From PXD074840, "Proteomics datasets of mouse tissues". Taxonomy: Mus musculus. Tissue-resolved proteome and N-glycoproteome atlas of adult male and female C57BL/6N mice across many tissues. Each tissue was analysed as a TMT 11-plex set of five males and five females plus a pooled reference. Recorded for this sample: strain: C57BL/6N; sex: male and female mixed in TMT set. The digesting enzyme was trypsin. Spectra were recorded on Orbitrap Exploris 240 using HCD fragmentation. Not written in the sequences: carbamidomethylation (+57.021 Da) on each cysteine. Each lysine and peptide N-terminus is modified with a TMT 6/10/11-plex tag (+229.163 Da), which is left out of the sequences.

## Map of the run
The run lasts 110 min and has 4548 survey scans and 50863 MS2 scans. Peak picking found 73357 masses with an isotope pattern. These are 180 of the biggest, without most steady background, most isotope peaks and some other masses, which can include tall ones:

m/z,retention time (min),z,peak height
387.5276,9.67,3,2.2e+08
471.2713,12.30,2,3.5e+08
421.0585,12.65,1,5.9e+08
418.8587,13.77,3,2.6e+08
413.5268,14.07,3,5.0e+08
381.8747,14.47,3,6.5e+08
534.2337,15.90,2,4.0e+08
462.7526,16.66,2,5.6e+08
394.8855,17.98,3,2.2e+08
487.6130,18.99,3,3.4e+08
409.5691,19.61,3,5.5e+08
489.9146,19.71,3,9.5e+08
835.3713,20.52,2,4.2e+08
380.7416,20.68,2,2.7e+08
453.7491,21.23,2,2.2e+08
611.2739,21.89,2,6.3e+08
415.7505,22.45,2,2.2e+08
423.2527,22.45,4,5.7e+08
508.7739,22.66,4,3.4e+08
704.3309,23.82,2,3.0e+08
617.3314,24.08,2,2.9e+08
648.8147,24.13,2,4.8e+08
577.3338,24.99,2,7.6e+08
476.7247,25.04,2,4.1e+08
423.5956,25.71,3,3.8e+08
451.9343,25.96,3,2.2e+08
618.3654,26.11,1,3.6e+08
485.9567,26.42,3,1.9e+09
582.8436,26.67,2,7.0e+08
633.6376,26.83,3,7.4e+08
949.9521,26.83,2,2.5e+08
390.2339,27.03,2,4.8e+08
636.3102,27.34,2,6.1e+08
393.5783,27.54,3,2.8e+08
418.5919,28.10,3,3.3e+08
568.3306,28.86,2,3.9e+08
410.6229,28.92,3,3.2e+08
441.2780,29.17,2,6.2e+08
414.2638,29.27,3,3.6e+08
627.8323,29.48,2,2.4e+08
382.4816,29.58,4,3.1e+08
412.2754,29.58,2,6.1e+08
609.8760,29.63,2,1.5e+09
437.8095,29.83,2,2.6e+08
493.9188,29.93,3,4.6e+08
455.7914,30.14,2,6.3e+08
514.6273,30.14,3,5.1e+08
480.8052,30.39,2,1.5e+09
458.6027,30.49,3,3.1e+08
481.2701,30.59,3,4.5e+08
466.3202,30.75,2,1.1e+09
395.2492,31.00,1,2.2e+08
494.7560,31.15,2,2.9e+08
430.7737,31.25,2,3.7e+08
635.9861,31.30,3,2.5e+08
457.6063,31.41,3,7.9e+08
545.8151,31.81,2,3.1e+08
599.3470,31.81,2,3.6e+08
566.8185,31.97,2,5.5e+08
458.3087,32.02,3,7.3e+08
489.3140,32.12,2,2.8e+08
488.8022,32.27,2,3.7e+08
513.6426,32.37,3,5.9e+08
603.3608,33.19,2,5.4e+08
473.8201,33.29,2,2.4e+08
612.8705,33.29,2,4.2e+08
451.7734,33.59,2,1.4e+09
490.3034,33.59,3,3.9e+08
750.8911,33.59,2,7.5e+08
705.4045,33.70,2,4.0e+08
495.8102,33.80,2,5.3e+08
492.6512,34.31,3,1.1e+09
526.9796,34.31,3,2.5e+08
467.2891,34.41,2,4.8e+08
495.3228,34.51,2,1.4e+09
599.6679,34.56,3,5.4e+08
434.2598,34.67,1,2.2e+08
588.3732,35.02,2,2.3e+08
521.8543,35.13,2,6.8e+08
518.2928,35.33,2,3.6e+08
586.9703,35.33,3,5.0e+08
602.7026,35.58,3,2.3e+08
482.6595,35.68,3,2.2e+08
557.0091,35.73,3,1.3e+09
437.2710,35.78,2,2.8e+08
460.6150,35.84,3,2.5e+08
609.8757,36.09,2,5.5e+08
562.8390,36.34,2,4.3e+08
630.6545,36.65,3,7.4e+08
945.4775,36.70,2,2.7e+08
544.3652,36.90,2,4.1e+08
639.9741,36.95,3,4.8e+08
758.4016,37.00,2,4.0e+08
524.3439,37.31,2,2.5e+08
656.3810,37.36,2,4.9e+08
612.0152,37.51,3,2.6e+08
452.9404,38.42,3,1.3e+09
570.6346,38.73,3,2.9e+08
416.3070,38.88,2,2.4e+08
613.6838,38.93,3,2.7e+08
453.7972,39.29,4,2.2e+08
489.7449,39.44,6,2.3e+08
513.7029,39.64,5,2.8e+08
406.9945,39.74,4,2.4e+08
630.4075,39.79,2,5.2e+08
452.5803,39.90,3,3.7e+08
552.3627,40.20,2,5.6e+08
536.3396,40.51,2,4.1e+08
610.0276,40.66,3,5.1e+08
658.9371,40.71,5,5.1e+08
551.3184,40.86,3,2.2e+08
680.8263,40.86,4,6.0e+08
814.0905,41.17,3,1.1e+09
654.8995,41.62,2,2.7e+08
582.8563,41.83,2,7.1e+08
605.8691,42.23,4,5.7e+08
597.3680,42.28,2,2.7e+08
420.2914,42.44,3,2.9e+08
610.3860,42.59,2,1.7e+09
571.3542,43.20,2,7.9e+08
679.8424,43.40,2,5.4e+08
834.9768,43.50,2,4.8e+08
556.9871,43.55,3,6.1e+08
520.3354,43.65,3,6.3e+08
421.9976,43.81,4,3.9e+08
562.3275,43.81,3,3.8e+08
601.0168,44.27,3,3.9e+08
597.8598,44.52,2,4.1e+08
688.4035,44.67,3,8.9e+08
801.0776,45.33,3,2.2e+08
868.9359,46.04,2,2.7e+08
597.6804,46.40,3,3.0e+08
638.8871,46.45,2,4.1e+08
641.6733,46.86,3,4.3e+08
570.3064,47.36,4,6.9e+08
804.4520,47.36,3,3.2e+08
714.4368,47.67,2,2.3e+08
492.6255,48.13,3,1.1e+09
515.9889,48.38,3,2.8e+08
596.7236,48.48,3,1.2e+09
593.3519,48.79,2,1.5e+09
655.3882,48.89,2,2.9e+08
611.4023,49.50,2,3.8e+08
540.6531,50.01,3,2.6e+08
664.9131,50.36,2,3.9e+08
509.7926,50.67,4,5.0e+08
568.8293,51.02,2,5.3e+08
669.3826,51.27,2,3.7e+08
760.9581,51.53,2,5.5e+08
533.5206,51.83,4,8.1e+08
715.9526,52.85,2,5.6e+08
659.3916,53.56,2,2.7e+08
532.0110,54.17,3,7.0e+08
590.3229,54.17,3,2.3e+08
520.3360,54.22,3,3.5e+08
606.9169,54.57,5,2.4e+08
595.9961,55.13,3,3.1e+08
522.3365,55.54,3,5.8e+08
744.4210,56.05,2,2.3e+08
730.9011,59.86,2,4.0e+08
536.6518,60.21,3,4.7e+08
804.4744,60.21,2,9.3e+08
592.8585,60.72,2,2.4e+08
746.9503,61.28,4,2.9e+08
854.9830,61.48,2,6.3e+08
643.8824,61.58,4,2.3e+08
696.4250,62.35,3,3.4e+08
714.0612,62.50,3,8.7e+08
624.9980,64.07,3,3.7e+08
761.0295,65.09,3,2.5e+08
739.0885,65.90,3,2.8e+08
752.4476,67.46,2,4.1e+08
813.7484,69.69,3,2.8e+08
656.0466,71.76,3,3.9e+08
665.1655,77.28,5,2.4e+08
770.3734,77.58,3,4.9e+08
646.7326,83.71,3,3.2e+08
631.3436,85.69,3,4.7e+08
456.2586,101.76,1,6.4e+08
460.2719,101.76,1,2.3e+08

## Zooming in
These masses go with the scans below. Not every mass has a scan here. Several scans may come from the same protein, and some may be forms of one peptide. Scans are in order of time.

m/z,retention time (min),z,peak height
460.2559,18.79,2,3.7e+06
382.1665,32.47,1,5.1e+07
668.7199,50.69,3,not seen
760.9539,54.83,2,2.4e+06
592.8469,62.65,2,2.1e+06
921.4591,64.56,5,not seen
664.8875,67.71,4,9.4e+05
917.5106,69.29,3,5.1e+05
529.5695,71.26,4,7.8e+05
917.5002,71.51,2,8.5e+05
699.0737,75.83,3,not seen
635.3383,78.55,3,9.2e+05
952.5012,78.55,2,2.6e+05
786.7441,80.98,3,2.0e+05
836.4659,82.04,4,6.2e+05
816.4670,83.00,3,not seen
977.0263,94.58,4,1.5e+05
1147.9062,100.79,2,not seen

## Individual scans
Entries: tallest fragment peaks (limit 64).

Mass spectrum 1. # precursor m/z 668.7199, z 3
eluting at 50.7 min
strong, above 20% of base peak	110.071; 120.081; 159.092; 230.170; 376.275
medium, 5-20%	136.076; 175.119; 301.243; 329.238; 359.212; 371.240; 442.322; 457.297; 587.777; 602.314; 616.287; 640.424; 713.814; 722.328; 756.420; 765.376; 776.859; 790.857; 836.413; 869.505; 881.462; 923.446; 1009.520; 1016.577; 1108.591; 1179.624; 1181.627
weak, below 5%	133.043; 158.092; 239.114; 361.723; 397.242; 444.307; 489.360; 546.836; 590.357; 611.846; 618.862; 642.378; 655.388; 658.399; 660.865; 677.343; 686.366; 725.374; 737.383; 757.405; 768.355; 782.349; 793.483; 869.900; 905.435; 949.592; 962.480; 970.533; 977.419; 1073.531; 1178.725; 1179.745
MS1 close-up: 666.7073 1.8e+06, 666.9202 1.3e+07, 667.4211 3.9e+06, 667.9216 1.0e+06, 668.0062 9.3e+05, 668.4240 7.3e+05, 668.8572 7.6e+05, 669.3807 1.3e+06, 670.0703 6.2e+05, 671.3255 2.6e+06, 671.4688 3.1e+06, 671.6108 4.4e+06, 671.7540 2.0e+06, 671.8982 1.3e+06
Fragment matches: 175.119 -> y1, 371.240 -> y3, 970.533 -> y10, 361.723 -> b4++, 793.483 -> b5, 397.242 -> b5++, 158.092 -> y1-NH3, 110.071 -> Imm-H, 230.170 -> tag ion
What it could be:
* HILEAQIASGGVIDPVR	90%
From: Isoform 5 of Dystonin (Dst, Q91ZU6-5)

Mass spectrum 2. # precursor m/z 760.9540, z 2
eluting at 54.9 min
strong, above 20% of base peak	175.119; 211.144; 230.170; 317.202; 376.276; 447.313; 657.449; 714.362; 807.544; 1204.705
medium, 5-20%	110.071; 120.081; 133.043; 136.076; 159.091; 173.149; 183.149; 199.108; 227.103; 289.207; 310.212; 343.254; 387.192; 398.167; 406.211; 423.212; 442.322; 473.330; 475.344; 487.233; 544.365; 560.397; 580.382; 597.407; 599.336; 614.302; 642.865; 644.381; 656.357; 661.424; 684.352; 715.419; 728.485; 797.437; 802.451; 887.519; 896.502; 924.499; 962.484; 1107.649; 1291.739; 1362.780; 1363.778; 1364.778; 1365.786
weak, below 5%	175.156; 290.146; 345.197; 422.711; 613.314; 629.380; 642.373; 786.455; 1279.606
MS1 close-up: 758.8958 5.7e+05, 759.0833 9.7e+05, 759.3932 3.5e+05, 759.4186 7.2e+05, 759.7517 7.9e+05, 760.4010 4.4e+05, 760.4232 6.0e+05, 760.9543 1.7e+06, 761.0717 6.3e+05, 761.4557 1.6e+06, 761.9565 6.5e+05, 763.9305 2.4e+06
Fragment matches: 175.119 -> y1, 597.407 -> y5, 807.544 -> y7, 1107.649 -> y10, 1204.705 -> y11, 317.202 -> b1, 599.336 -> b4, 714.362 -> b5, 924.499 -> b7, 580.382 -> y5-NH3, 289.207 -> a1, 896.502 -> a7, 310.212 -> internal PIV, 398.167 -> internal PGQD, 230.170 -> tag ion
What it could be:
* SPGQDPIPIVLR	99%
From: Rho GTPase-activating protein 1 (Arhgap1, Q5FWK3)

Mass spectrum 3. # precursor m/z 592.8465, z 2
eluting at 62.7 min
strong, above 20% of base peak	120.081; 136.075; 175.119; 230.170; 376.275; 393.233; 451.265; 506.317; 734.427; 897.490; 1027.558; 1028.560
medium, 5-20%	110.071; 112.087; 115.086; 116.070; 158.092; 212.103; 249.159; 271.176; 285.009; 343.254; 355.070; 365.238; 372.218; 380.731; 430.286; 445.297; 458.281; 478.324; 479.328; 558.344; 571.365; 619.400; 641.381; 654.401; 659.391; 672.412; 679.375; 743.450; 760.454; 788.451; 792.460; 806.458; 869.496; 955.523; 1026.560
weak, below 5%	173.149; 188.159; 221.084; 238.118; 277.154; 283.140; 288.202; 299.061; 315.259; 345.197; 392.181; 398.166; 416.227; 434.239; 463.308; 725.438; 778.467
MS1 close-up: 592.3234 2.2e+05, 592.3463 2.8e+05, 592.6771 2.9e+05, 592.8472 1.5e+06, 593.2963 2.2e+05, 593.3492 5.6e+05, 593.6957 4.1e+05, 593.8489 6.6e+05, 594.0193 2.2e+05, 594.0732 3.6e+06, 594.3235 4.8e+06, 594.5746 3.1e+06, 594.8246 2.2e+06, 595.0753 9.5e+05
Fragment matches: 175.119 -> y1, 288.202 -> y2, 451.265 -> y3, 679.375 -> y5, 792.460 -> y6, 393.233 -> b1, 506.317 -> b2, 619.400 -> b3, 734.427 -> b4, 897.490 -> b5, 158.092 -> y1-NH3, 271.176 -> y2-NH3, 434.239 -> y3-NH3, 365.238 -> a1, 478.324 -> a2, 869.496 -> a5, 249.159 -> internal YL-CO, 277.154 -> internal YL, 392.181 -> internal LDY, 112.087 -> Imm-R-NH3, 136.075 -> Imm-Y, 230.170 -> tag ion
What it could be:
* YILDYLR	99%
From: BTB/POZ domain-containing protein KCTD12 (Kctd12, Q6WVG3) (or a close relative)

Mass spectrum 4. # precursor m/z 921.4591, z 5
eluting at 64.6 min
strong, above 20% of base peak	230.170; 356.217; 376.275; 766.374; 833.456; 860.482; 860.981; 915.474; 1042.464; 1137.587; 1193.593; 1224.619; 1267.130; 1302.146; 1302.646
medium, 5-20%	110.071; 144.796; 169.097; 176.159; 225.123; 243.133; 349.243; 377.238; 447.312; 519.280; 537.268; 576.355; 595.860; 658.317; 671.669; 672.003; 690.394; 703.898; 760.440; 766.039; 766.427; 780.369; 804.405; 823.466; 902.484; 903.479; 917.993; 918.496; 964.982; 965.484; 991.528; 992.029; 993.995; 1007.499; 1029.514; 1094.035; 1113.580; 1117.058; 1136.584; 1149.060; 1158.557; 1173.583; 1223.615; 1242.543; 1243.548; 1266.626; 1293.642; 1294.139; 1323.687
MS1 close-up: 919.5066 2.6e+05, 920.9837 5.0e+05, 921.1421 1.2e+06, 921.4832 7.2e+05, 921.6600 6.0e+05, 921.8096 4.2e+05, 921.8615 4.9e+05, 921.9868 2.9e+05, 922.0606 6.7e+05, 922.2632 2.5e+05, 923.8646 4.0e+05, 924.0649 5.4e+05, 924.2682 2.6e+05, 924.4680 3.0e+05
Fragment matches: 376.275 -> y1, 823.466 -> y4, 766.427 -> y10++, 1266.626 -> y19++, 658.317 -> b15+++, 110.071 -> Imm-H, 230.170 -> tag ion, 1267.130 -> y19++ iso1
What it could be:
* STVHDQEHIMEHLEGVIDQPEAEMSPQELQLHYFK	60%
From: Multiple coagulation factor deficiency protein 2 homolog (Mcfd2, Q8K5B2), if the peptide is right
Looks chimeric with: FCGWFDAELSEKGAEEAK (3+, m/z 921.14): 447.312 -> y2, 537.268 -> b2, 576.355 -> y3, 780.369 -> b4, 833.456 -> y6, 1042.464 -> b6, 1242.543 -> b8

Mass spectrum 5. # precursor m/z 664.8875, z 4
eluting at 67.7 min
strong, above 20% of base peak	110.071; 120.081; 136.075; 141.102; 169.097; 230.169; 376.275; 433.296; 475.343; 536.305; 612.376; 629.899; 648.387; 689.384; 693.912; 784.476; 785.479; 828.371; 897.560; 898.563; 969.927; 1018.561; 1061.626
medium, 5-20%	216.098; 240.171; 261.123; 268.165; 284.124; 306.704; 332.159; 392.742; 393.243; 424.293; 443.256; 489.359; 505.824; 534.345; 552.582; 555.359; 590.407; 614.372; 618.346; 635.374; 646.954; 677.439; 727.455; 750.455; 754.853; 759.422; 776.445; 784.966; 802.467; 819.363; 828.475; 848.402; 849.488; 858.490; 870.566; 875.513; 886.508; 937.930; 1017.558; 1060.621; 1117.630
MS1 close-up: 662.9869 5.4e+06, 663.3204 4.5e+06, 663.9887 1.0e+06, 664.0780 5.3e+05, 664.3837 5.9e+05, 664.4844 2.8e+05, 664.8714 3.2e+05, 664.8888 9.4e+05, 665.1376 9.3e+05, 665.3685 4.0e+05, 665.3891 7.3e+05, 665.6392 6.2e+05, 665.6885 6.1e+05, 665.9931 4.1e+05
Fragment matches: 376.275 -> y1, 475.343 -> y2, 306.704 -> y3++, 828.475 -> y5, 424.293 -> b3++, 505.824 -> b4++, 555.359 -> b5++, 612.376 -> b6++, 693.912 -> b7++, 750.455 -> b8++, 858.490 -> b10++, 784.966 -> b9-H2O++, 849.488 -> b10-H2O++, 110.071 -> Imm-H, 120.081 -> Imm-F, 136.075 -> Imm-Y, 230.169 -> tag ion
What it could be:
* KIFYVNYLSELSEHVK	99%
From: Rho GTPase-activating protein 1 (Arhgap1, Q5FWK3)

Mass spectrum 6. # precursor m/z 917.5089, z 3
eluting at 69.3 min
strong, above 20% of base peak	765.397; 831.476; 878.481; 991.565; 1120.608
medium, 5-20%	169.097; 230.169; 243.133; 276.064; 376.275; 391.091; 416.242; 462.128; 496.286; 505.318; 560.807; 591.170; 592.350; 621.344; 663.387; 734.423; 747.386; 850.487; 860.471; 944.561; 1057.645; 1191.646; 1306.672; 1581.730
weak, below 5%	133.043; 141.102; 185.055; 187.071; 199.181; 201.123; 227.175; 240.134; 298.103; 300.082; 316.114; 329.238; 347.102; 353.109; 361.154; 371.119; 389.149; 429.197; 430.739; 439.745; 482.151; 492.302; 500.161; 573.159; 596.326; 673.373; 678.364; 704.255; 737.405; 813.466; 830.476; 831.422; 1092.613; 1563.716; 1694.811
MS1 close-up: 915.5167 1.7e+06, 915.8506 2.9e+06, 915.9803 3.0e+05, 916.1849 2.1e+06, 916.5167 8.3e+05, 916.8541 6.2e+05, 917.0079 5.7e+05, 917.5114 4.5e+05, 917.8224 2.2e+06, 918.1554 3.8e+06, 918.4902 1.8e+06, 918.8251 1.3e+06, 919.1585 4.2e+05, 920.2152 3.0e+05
Fragment matches: -
What it could be: none found

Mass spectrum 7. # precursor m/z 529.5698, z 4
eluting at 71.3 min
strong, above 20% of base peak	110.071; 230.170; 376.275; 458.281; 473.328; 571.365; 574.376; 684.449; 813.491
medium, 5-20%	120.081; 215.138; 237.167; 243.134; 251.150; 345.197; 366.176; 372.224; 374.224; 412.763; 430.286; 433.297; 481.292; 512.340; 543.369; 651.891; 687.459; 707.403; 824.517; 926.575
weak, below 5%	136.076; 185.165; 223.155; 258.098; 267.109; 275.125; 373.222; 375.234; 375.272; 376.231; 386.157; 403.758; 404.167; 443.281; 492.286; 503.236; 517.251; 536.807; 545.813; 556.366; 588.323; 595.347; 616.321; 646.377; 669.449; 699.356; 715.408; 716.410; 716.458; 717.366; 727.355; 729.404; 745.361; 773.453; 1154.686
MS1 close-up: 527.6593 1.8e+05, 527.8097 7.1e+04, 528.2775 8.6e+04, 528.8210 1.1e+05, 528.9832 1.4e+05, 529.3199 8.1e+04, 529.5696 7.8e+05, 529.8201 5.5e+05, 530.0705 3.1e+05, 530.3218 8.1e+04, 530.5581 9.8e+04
Fragment matches: 376.275 -> y1, 473.328 -> y2, 237.167 -> y2++, 574.376 -> y3, 687.459 -> y4, 824.517 -> y5, 412.763 -> y5++, 481.292 -> y6++, 545.813 -> y7++, 595.347 -> y8++, 651.891 -> y9++, 716.410 -> y10++, 345.197 -> b1, 458.281 -> b2, 571.365 -> b3, 684.449 -> b4, 813.491 -> b5, 926.575 -> b6, 1154.686 -> b8, 646.377 -> b9++, 556.366 -> y3-H2O, 669.449 -> y4-H2O, 403.758 -> y5-H2O++, 536.807 -> y7-H2O++, 707.403 -> y10-H2O++, 430.286 -> a2, 543.369 -> a3, 215.138 -> internal LT, 223.155 -> internal HL-CO, 243.134 -> internal LE, 251.150 -> internal HL, 267.109 -> internal EH, 275.125 -> internal HH, 366.176 -> internal VEH, 386.157 -> internal EHH-H2O, 404.167 -> internal EHH, 503.236 -> internal VEHH, 517.251 -> internal EHHL, 110.071 -> Imm-H, 230.170 -> tag ion
What it could be:
* DILLELVEHHLTPK	99%
From: Tumor necrosis factor alpha-induced protein 8-like protein 2 (Tnfaip8l2, Q9D8Y7)

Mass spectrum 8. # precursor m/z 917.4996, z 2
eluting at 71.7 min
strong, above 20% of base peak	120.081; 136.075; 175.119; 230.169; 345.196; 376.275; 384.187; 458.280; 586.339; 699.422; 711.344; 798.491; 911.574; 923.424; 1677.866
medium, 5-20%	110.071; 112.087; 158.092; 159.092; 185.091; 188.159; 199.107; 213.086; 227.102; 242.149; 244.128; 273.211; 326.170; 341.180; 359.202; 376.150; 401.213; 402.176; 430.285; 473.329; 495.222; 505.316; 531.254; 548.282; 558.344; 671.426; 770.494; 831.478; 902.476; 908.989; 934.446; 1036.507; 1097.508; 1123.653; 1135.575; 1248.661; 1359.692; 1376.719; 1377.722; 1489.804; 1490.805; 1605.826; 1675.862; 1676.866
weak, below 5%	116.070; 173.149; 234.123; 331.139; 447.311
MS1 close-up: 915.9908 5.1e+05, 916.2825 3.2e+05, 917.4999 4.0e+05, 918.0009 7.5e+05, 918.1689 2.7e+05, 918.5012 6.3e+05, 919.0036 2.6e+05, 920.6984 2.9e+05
Fragment matches: 175.119 -> y1, 401.213 -> y3, 548.282 -> y4, 711.344 -> y5, 923.424 -> y7, 1036.507 -> y8, 1135.575 -> y9, 1248.661 -> y10, 1376.719 -> y11, 1489.804 -> y12, 345.196 -> b1, 458.280 -> b2, 586.339 -> b3, 699.422 -> b4, 798.491 -> b5, 911.574 -> b6, 1123.653 -> b8, 158.092 -> y1-NH3, 384.187 -> y3-NH3, 531.254 -> y4-NH3, 1359.692 -> y11-NH3, 430.285 -> a2, 558.344 -> a3, 671.426 -> a4, 770.494 -> a5, 908.989 -> precursor-NH3++, 185.091 -> internal PD-CO, 199.107 -> internal PE-CO, 213.086 -> internal PD, 227.102 -> internal PE, 242.149 -> internal LQ, 326.170 -> internal LPD, 376.150 -> internal PDY, 112.087 -> Imm-R-NH3, 120.081 -> Imm-F, 136.075 -> Imm-Y, 230.169 -> tag ion, 1377.722 -> y11 iso1, 1490.805 -> y12 iso1
What it could be:
* DLQLVLPDYFPER	99%
From: BTB/POZ domain-containing protein KCTD12 (Kctd12, Q6WVG3)

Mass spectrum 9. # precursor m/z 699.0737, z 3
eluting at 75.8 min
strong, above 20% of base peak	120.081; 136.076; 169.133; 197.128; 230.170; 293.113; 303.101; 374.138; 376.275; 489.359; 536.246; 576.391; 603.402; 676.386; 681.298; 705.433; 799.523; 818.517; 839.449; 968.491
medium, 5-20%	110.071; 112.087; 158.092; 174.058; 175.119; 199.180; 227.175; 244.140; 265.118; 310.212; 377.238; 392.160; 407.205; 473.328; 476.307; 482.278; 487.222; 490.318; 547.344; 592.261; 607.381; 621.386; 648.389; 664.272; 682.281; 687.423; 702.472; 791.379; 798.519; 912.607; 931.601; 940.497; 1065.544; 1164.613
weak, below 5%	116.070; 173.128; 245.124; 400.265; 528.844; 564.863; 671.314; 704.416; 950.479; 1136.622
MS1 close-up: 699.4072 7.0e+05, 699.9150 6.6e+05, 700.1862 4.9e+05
Fragment matches: 376.275 -> y1, 489.359 -> y2, 576.391 -> y3, 705.433 -> y4, 818.517 -> y5, 931.601 -> y6, 377.238 -> b1, 476.307 -> b2, 547.344 -> b3, 676.386 -> b4, 839.449 -> b5, 968.491 -> b6, 1065.544 -> b7, 1164.613 -> b8, 687.423 -> y4-H2O, 950.479 -> b6-H2O, 648.389 -> a4, 940.497 -> a6, 1136.622 -> a8, 169.133 -> internal PV-CO, 197.128 -> internal PV, 199.180 -> internal LI-CO, 227.175 -> internal LI, 265.118 -> internal EY-CO, 293.113 -> internal EY, 310.212 -> internal PVL, 120.081 -> Imm-F, 136.076 -> Imm-Y, 230.170 -> tag ion
What it could be:
* FVAEYEPVLIESLK	99%
From: Proactivator polypeptide-like 1 (Psapl1, Q8C1C1)

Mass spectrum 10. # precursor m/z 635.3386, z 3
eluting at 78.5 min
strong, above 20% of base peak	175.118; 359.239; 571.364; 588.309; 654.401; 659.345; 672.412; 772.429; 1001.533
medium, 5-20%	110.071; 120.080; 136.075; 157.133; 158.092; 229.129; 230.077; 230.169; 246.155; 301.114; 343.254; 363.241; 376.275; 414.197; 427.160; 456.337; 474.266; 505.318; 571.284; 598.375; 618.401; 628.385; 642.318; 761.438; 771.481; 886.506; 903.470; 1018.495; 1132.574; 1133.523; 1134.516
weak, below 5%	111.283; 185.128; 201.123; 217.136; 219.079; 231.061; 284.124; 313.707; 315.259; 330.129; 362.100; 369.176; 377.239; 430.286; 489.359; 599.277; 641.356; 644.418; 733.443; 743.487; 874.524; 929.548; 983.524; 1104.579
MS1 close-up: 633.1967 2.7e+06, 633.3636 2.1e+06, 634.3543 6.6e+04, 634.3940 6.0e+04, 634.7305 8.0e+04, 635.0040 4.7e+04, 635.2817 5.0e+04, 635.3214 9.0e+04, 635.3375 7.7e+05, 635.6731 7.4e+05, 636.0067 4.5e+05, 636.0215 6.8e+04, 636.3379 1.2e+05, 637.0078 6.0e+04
Fragment matches: 175.118 -> y1, 246.155 -> y2, 359.239 -> y3, 474.266 -> y4, 588.309 -> y5, 659.345 -> y6, 772.429 -> y7, 903.470 -> y8, 1018.495 -> y9, 1133.523 -> y10, 343.254 -> b1, 456.337 -> b2, 571.364 -> b3, 672.412 -> b4, 771.481 -> b5, 886.506 -> b6, 1001.533 -> b7, 1132.574 -> b8, 158.092 -> y1-NH3, 229.129 -> y2-NH3, 571.284 -> y5-NH3, 642.318 -> y6-NH3, 654.401 -> b4-H2O, 983.524 -> b7-H2O, 315.259 -> a1, 644.418 -> a4, 743.487 -> a5, 1104.579 -> a8, 157.133 -> internal LA-CO, 185.128 -> internal LA, 201.123 -> internal TV, 230.077 -> internal ND, 231.061 -> internal DD, 301.114 -> internal AND, 330.129 -> internal VDD, 362.100 -> internal DDM, 414.197 -> internal LAND, 230.169 -> tag ion, 1134.516 -> y10 iso1
What it could be:
* LLDTVDDMLANDIAR	99%
From: EH domain-containing protein 1 (Ehd1, Q9WVK4)

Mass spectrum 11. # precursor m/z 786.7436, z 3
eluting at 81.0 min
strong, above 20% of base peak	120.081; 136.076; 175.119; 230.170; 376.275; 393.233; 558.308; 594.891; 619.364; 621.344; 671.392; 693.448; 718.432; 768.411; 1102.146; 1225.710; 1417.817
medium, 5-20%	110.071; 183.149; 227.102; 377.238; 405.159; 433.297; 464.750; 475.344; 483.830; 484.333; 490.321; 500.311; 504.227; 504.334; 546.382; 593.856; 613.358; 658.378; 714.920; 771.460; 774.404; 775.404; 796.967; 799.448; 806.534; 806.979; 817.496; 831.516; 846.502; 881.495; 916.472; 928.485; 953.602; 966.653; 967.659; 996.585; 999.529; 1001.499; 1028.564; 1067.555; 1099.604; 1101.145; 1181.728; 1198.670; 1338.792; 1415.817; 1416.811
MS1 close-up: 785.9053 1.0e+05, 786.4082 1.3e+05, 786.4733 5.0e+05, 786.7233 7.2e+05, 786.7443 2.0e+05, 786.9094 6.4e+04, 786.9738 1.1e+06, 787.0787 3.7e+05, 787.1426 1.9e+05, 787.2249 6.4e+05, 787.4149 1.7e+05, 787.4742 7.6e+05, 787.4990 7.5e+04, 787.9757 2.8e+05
Fragment matches: 175.119 -> y1, 916.472 -> y7, 558.308 -> b3, 671.392 -> b4, 799.448 -> b5, 928.485 -> b6, 999.529 -> b7, 771.460 -> a5, 230.170 -> tag ion
What it could be:
* EQALQEAMAQLEQLELER	90%
From: Switch-associated protein 70 (Swap70, Q6A028)
Looks chimeric with: YLDFIFAVK (2+, m/z 787.47): 376.275 -> y1, 475.344 -> y2, 546.382 -> y3, 621.344 -> b3, 693.448 -> y4, 768.411 -> b4, 806.534 -> y5, 881.495 -> b5, 953.602 -> y6, 1028.564 -> b6, 1099.604 -> b7, 1198.670 -> b8

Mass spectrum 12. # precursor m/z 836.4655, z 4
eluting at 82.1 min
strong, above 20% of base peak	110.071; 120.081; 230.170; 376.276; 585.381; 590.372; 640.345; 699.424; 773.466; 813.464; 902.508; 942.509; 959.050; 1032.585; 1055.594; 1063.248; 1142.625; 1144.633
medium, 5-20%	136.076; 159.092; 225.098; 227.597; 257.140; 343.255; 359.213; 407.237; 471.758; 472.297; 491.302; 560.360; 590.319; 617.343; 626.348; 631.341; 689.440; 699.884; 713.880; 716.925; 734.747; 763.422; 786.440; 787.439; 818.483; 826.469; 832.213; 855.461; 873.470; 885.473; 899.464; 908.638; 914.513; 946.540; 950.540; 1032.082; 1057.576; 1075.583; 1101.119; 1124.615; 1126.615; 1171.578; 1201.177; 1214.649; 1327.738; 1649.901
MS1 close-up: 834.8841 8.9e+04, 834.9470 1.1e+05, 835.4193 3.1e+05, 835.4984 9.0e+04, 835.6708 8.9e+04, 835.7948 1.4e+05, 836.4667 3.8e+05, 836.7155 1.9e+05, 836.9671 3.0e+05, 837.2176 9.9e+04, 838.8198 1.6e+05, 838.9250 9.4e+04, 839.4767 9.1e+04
Fragment matches: 376.276 -> y1, 491.302 -> y2, 590.372 -> y3, 689.440 -> y4, 818.483 -> y5, 946.540 -> y6, 1075.583 -> y7, 716.925 -> y8++, 773.466 -> y9++, 902.508 -> y11++, 959.050 -> y12++, 1032.585 -> y13++, 1101.119 -> y14++, 1144.633 -> y15++, 763.422 -> y15+++, 1201.177 -> y16++, 359.213 -> b1, 472.297 -> b2, 585.381 -> b3, 699.424 -> b4, 813.464 -> b5, 942.509 -> b6, 1055.594 -> b7, 1142.625 -> b8, 640.345 -> b9++, 713.880 -> b10++, 899.464 -> b13++, 885.473 -> b18+++, 1057.576 -> y7-H2O, 950.540 -> y12-NH3++, 1124.615 -> b8-H2O, 631.341 -> b9-H2O++, 914.513 -> a6, 832.213 -> precursor-NH3++++, 225.098 -> internal SH, 110.071 -> Imm-H, 120.081 -> Imm-F, 230.170 -> tag ion
What it could be:
* ELINNELSHFLEEIKEQEVVDK	99%
From: Protein S100-B (S100b, P50114)

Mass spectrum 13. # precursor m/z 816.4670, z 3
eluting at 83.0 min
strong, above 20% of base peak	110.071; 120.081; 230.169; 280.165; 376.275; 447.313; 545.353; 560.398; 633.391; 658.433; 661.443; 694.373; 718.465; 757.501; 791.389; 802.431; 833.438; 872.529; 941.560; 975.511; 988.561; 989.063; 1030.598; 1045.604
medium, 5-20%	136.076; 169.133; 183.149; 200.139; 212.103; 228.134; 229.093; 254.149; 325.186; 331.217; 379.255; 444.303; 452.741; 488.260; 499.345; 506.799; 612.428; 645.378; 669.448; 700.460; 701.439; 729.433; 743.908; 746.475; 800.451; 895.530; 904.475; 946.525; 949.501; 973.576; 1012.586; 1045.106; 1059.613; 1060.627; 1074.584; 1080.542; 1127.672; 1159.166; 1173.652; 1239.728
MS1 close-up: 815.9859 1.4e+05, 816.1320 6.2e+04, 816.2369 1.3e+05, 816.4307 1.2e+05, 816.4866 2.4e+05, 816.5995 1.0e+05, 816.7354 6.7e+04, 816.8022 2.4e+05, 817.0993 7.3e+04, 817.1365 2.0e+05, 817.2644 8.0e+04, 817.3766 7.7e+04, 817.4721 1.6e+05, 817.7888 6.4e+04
Fragment matches: 376.275 -> y1, 447.313 -> y2, 633.391 -> y3, 746.475 -> y4, 1127.672 -> y8, 791.389 -> b5, 904.475 -> b6, 975.511 -> b7, 1074.584 -> b8, 1173.652 -> b9, 325.186 -> internal PNL, 120.081 -> Imm-F, 230.169 -> tag ion
What it could be:
* MTNTNLAVVFGPNLLWAK	99%
From: Rho GTPase-activating protein 1 (Arhgap1, Q5FWK3)
Looks chimeric with: TLTIVDTGIGMTKADLINNLGTIAK (4+, m/z 815.99): 444.303 -> b2, 545.353 -> b3, 560.398 -> y3, 658.433 -> b4, 661.443 -> y4, 718.465 -> y5, 757.501 -> b5, 872.529 -> b6, 973.576 -> b7, 1030.598 -> b8

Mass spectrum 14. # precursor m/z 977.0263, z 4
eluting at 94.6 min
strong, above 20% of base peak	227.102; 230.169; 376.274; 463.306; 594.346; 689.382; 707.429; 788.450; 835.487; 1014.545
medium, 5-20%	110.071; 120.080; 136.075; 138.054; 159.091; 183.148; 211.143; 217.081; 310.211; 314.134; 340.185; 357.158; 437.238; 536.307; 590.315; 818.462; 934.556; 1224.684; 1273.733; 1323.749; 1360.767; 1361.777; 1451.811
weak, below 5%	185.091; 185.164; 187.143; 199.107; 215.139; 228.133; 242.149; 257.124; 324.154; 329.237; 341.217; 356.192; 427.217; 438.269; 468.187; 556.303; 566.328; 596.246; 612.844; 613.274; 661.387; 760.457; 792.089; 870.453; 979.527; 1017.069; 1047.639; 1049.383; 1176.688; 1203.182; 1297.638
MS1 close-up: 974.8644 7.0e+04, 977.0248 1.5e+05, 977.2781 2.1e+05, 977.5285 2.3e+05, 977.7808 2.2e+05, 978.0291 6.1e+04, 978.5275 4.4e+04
Fragment matches: 376.274 -> y1, 463.306 -> y2, 594.346 -> y3, 707.429 -> y4, 835.487 -> y5, 934.556 -> y6, 1047.639 -> y7, 1176.688 -> y8, 1273.733 -> y9, 1360.767 -> y10, 870.453 -> y13++, 329.237 -> b1, 590.315 -> b3, 689.382 -> b4, 788.450 -> b5, 1014.545 -> b7, 1224.684 -> b9, 1323.749 -> b10, 1451.811 -> b11, 818.462 -> y5-NH3, 661.387 -> a4, 760.457 -> a5, 183.148 -> internal PL-CO, 185.091 -> internal SP, 187.143 -> internal IT-CO, 199.107 -> internal PE-CO, 211.143 -> internal PL, 215.139 -> internal IT, 217.081 -> internal DT, 227.102 -> internal PE, 228.133 -> internal VQ, 242.149 -> internal QL, 257.124 -> internal QQ, 310.211 -> internal PLV, 314.134 -> internal SPE, 324.154 -> internal PEP, 340.185 -> internal EPL, 341.217 -> internal LVQ, 356.192 -> internal VQQ, 427.217 -> internal SPEL, 437.238 -> internal PEPL, 438.269 -> internal PLVQ, 536.307 -> internal PEPLV, 566.328 -> internal PLVQQ, 136.075 -> Imm-Y, 230.169 -> tag ion, 1361.777 -> y10 iso1
What it could be:
* VCTVVPEPLVQQCITLVDTYSPELVQLMSK	99%
From: Proactivator polypeptide-like 1 (Psapl1, Q8C1C1)

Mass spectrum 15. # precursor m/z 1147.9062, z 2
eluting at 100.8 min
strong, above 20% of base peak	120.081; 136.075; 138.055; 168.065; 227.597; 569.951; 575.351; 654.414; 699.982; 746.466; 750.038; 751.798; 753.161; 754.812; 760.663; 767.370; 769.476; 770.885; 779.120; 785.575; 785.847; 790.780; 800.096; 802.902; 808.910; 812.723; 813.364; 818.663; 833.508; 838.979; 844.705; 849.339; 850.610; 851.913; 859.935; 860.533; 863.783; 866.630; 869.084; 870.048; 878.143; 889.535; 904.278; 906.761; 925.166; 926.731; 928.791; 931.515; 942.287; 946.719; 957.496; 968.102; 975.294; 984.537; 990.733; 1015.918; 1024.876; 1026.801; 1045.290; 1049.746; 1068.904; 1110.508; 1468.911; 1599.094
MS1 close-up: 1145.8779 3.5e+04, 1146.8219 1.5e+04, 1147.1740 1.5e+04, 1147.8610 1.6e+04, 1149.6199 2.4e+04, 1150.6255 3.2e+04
Fragment matches: -
What it could be: unassigned

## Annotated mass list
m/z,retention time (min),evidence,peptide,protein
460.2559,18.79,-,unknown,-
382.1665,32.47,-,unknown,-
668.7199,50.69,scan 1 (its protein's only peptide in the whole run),HILEAQIASGGVIDPVR,Dst (rests on one peptide)
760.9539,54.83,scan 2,SPGQDPIPIVLR,Arhgap1
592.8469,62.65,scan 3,YILDYLR,Kctd12 (or a close relative)
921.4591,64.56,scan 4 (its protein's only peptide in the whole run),STVHDQEHIMEHLEGVIDQPEAEMSPQELQLHYFK (uncertain),"Mcfd2, if the peptide is right (rests on one peptide)"
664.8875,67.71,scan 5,KIFYVNYLSELSEHVK,Arhgap1
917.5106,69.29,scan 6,unknown,-
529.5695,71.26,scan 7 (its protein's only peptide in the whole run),DILLELVEHHLTPK,Tnfaip8l2 (rests on one peptide)
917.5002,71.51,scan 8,DLQLVLPDYFPER,Kctd12
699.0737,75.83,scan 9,FVAEYEPVLIESLK,Psapl1
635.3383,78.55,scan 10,LLDTVDDMLANDIAR,Ehd1
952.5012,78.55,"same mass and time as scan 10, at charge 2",LLDTVDDMLANDIAR,Ehd1
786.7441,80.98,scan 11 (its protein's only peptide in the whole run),EQALQEAMAQLEQLELER,Swap70 (rests on one peptide)
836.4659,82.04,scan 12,ELINNELSHFLEEIKEQEVVDK,S100b
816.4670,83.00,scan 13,MTNTNLAVVFGPNLLWAK,Arhgap1
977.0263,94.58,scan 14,VCTVVPEPLVQQCITLVDTYSPELVQLMSK,Psapl1
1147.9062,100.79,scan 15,unknown,-

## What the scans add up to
- Scans 2, 5 and 13: 3 peptides of Rho GTPase-activating protein 1 (Arhgap1, Q5FWK3). These scans cover residues 185-200, 253-264 and 387-404 of its 439 residues.
- Scans 3 and 8: 2 peptides of BTB/POZ domain-containing protein KCTD12 (Kctd12, Q6WVG3). These scans cover residues 91-110 of its 327 residues. 1 of the peptides could also come from a close relative.
- Scans 9 and 14: 2 peptides of Proactivator polypeptide-like 1 (Psapl1, Q8C1C1). These scans cover residues 325-354 and 442-455 of its 522 residues.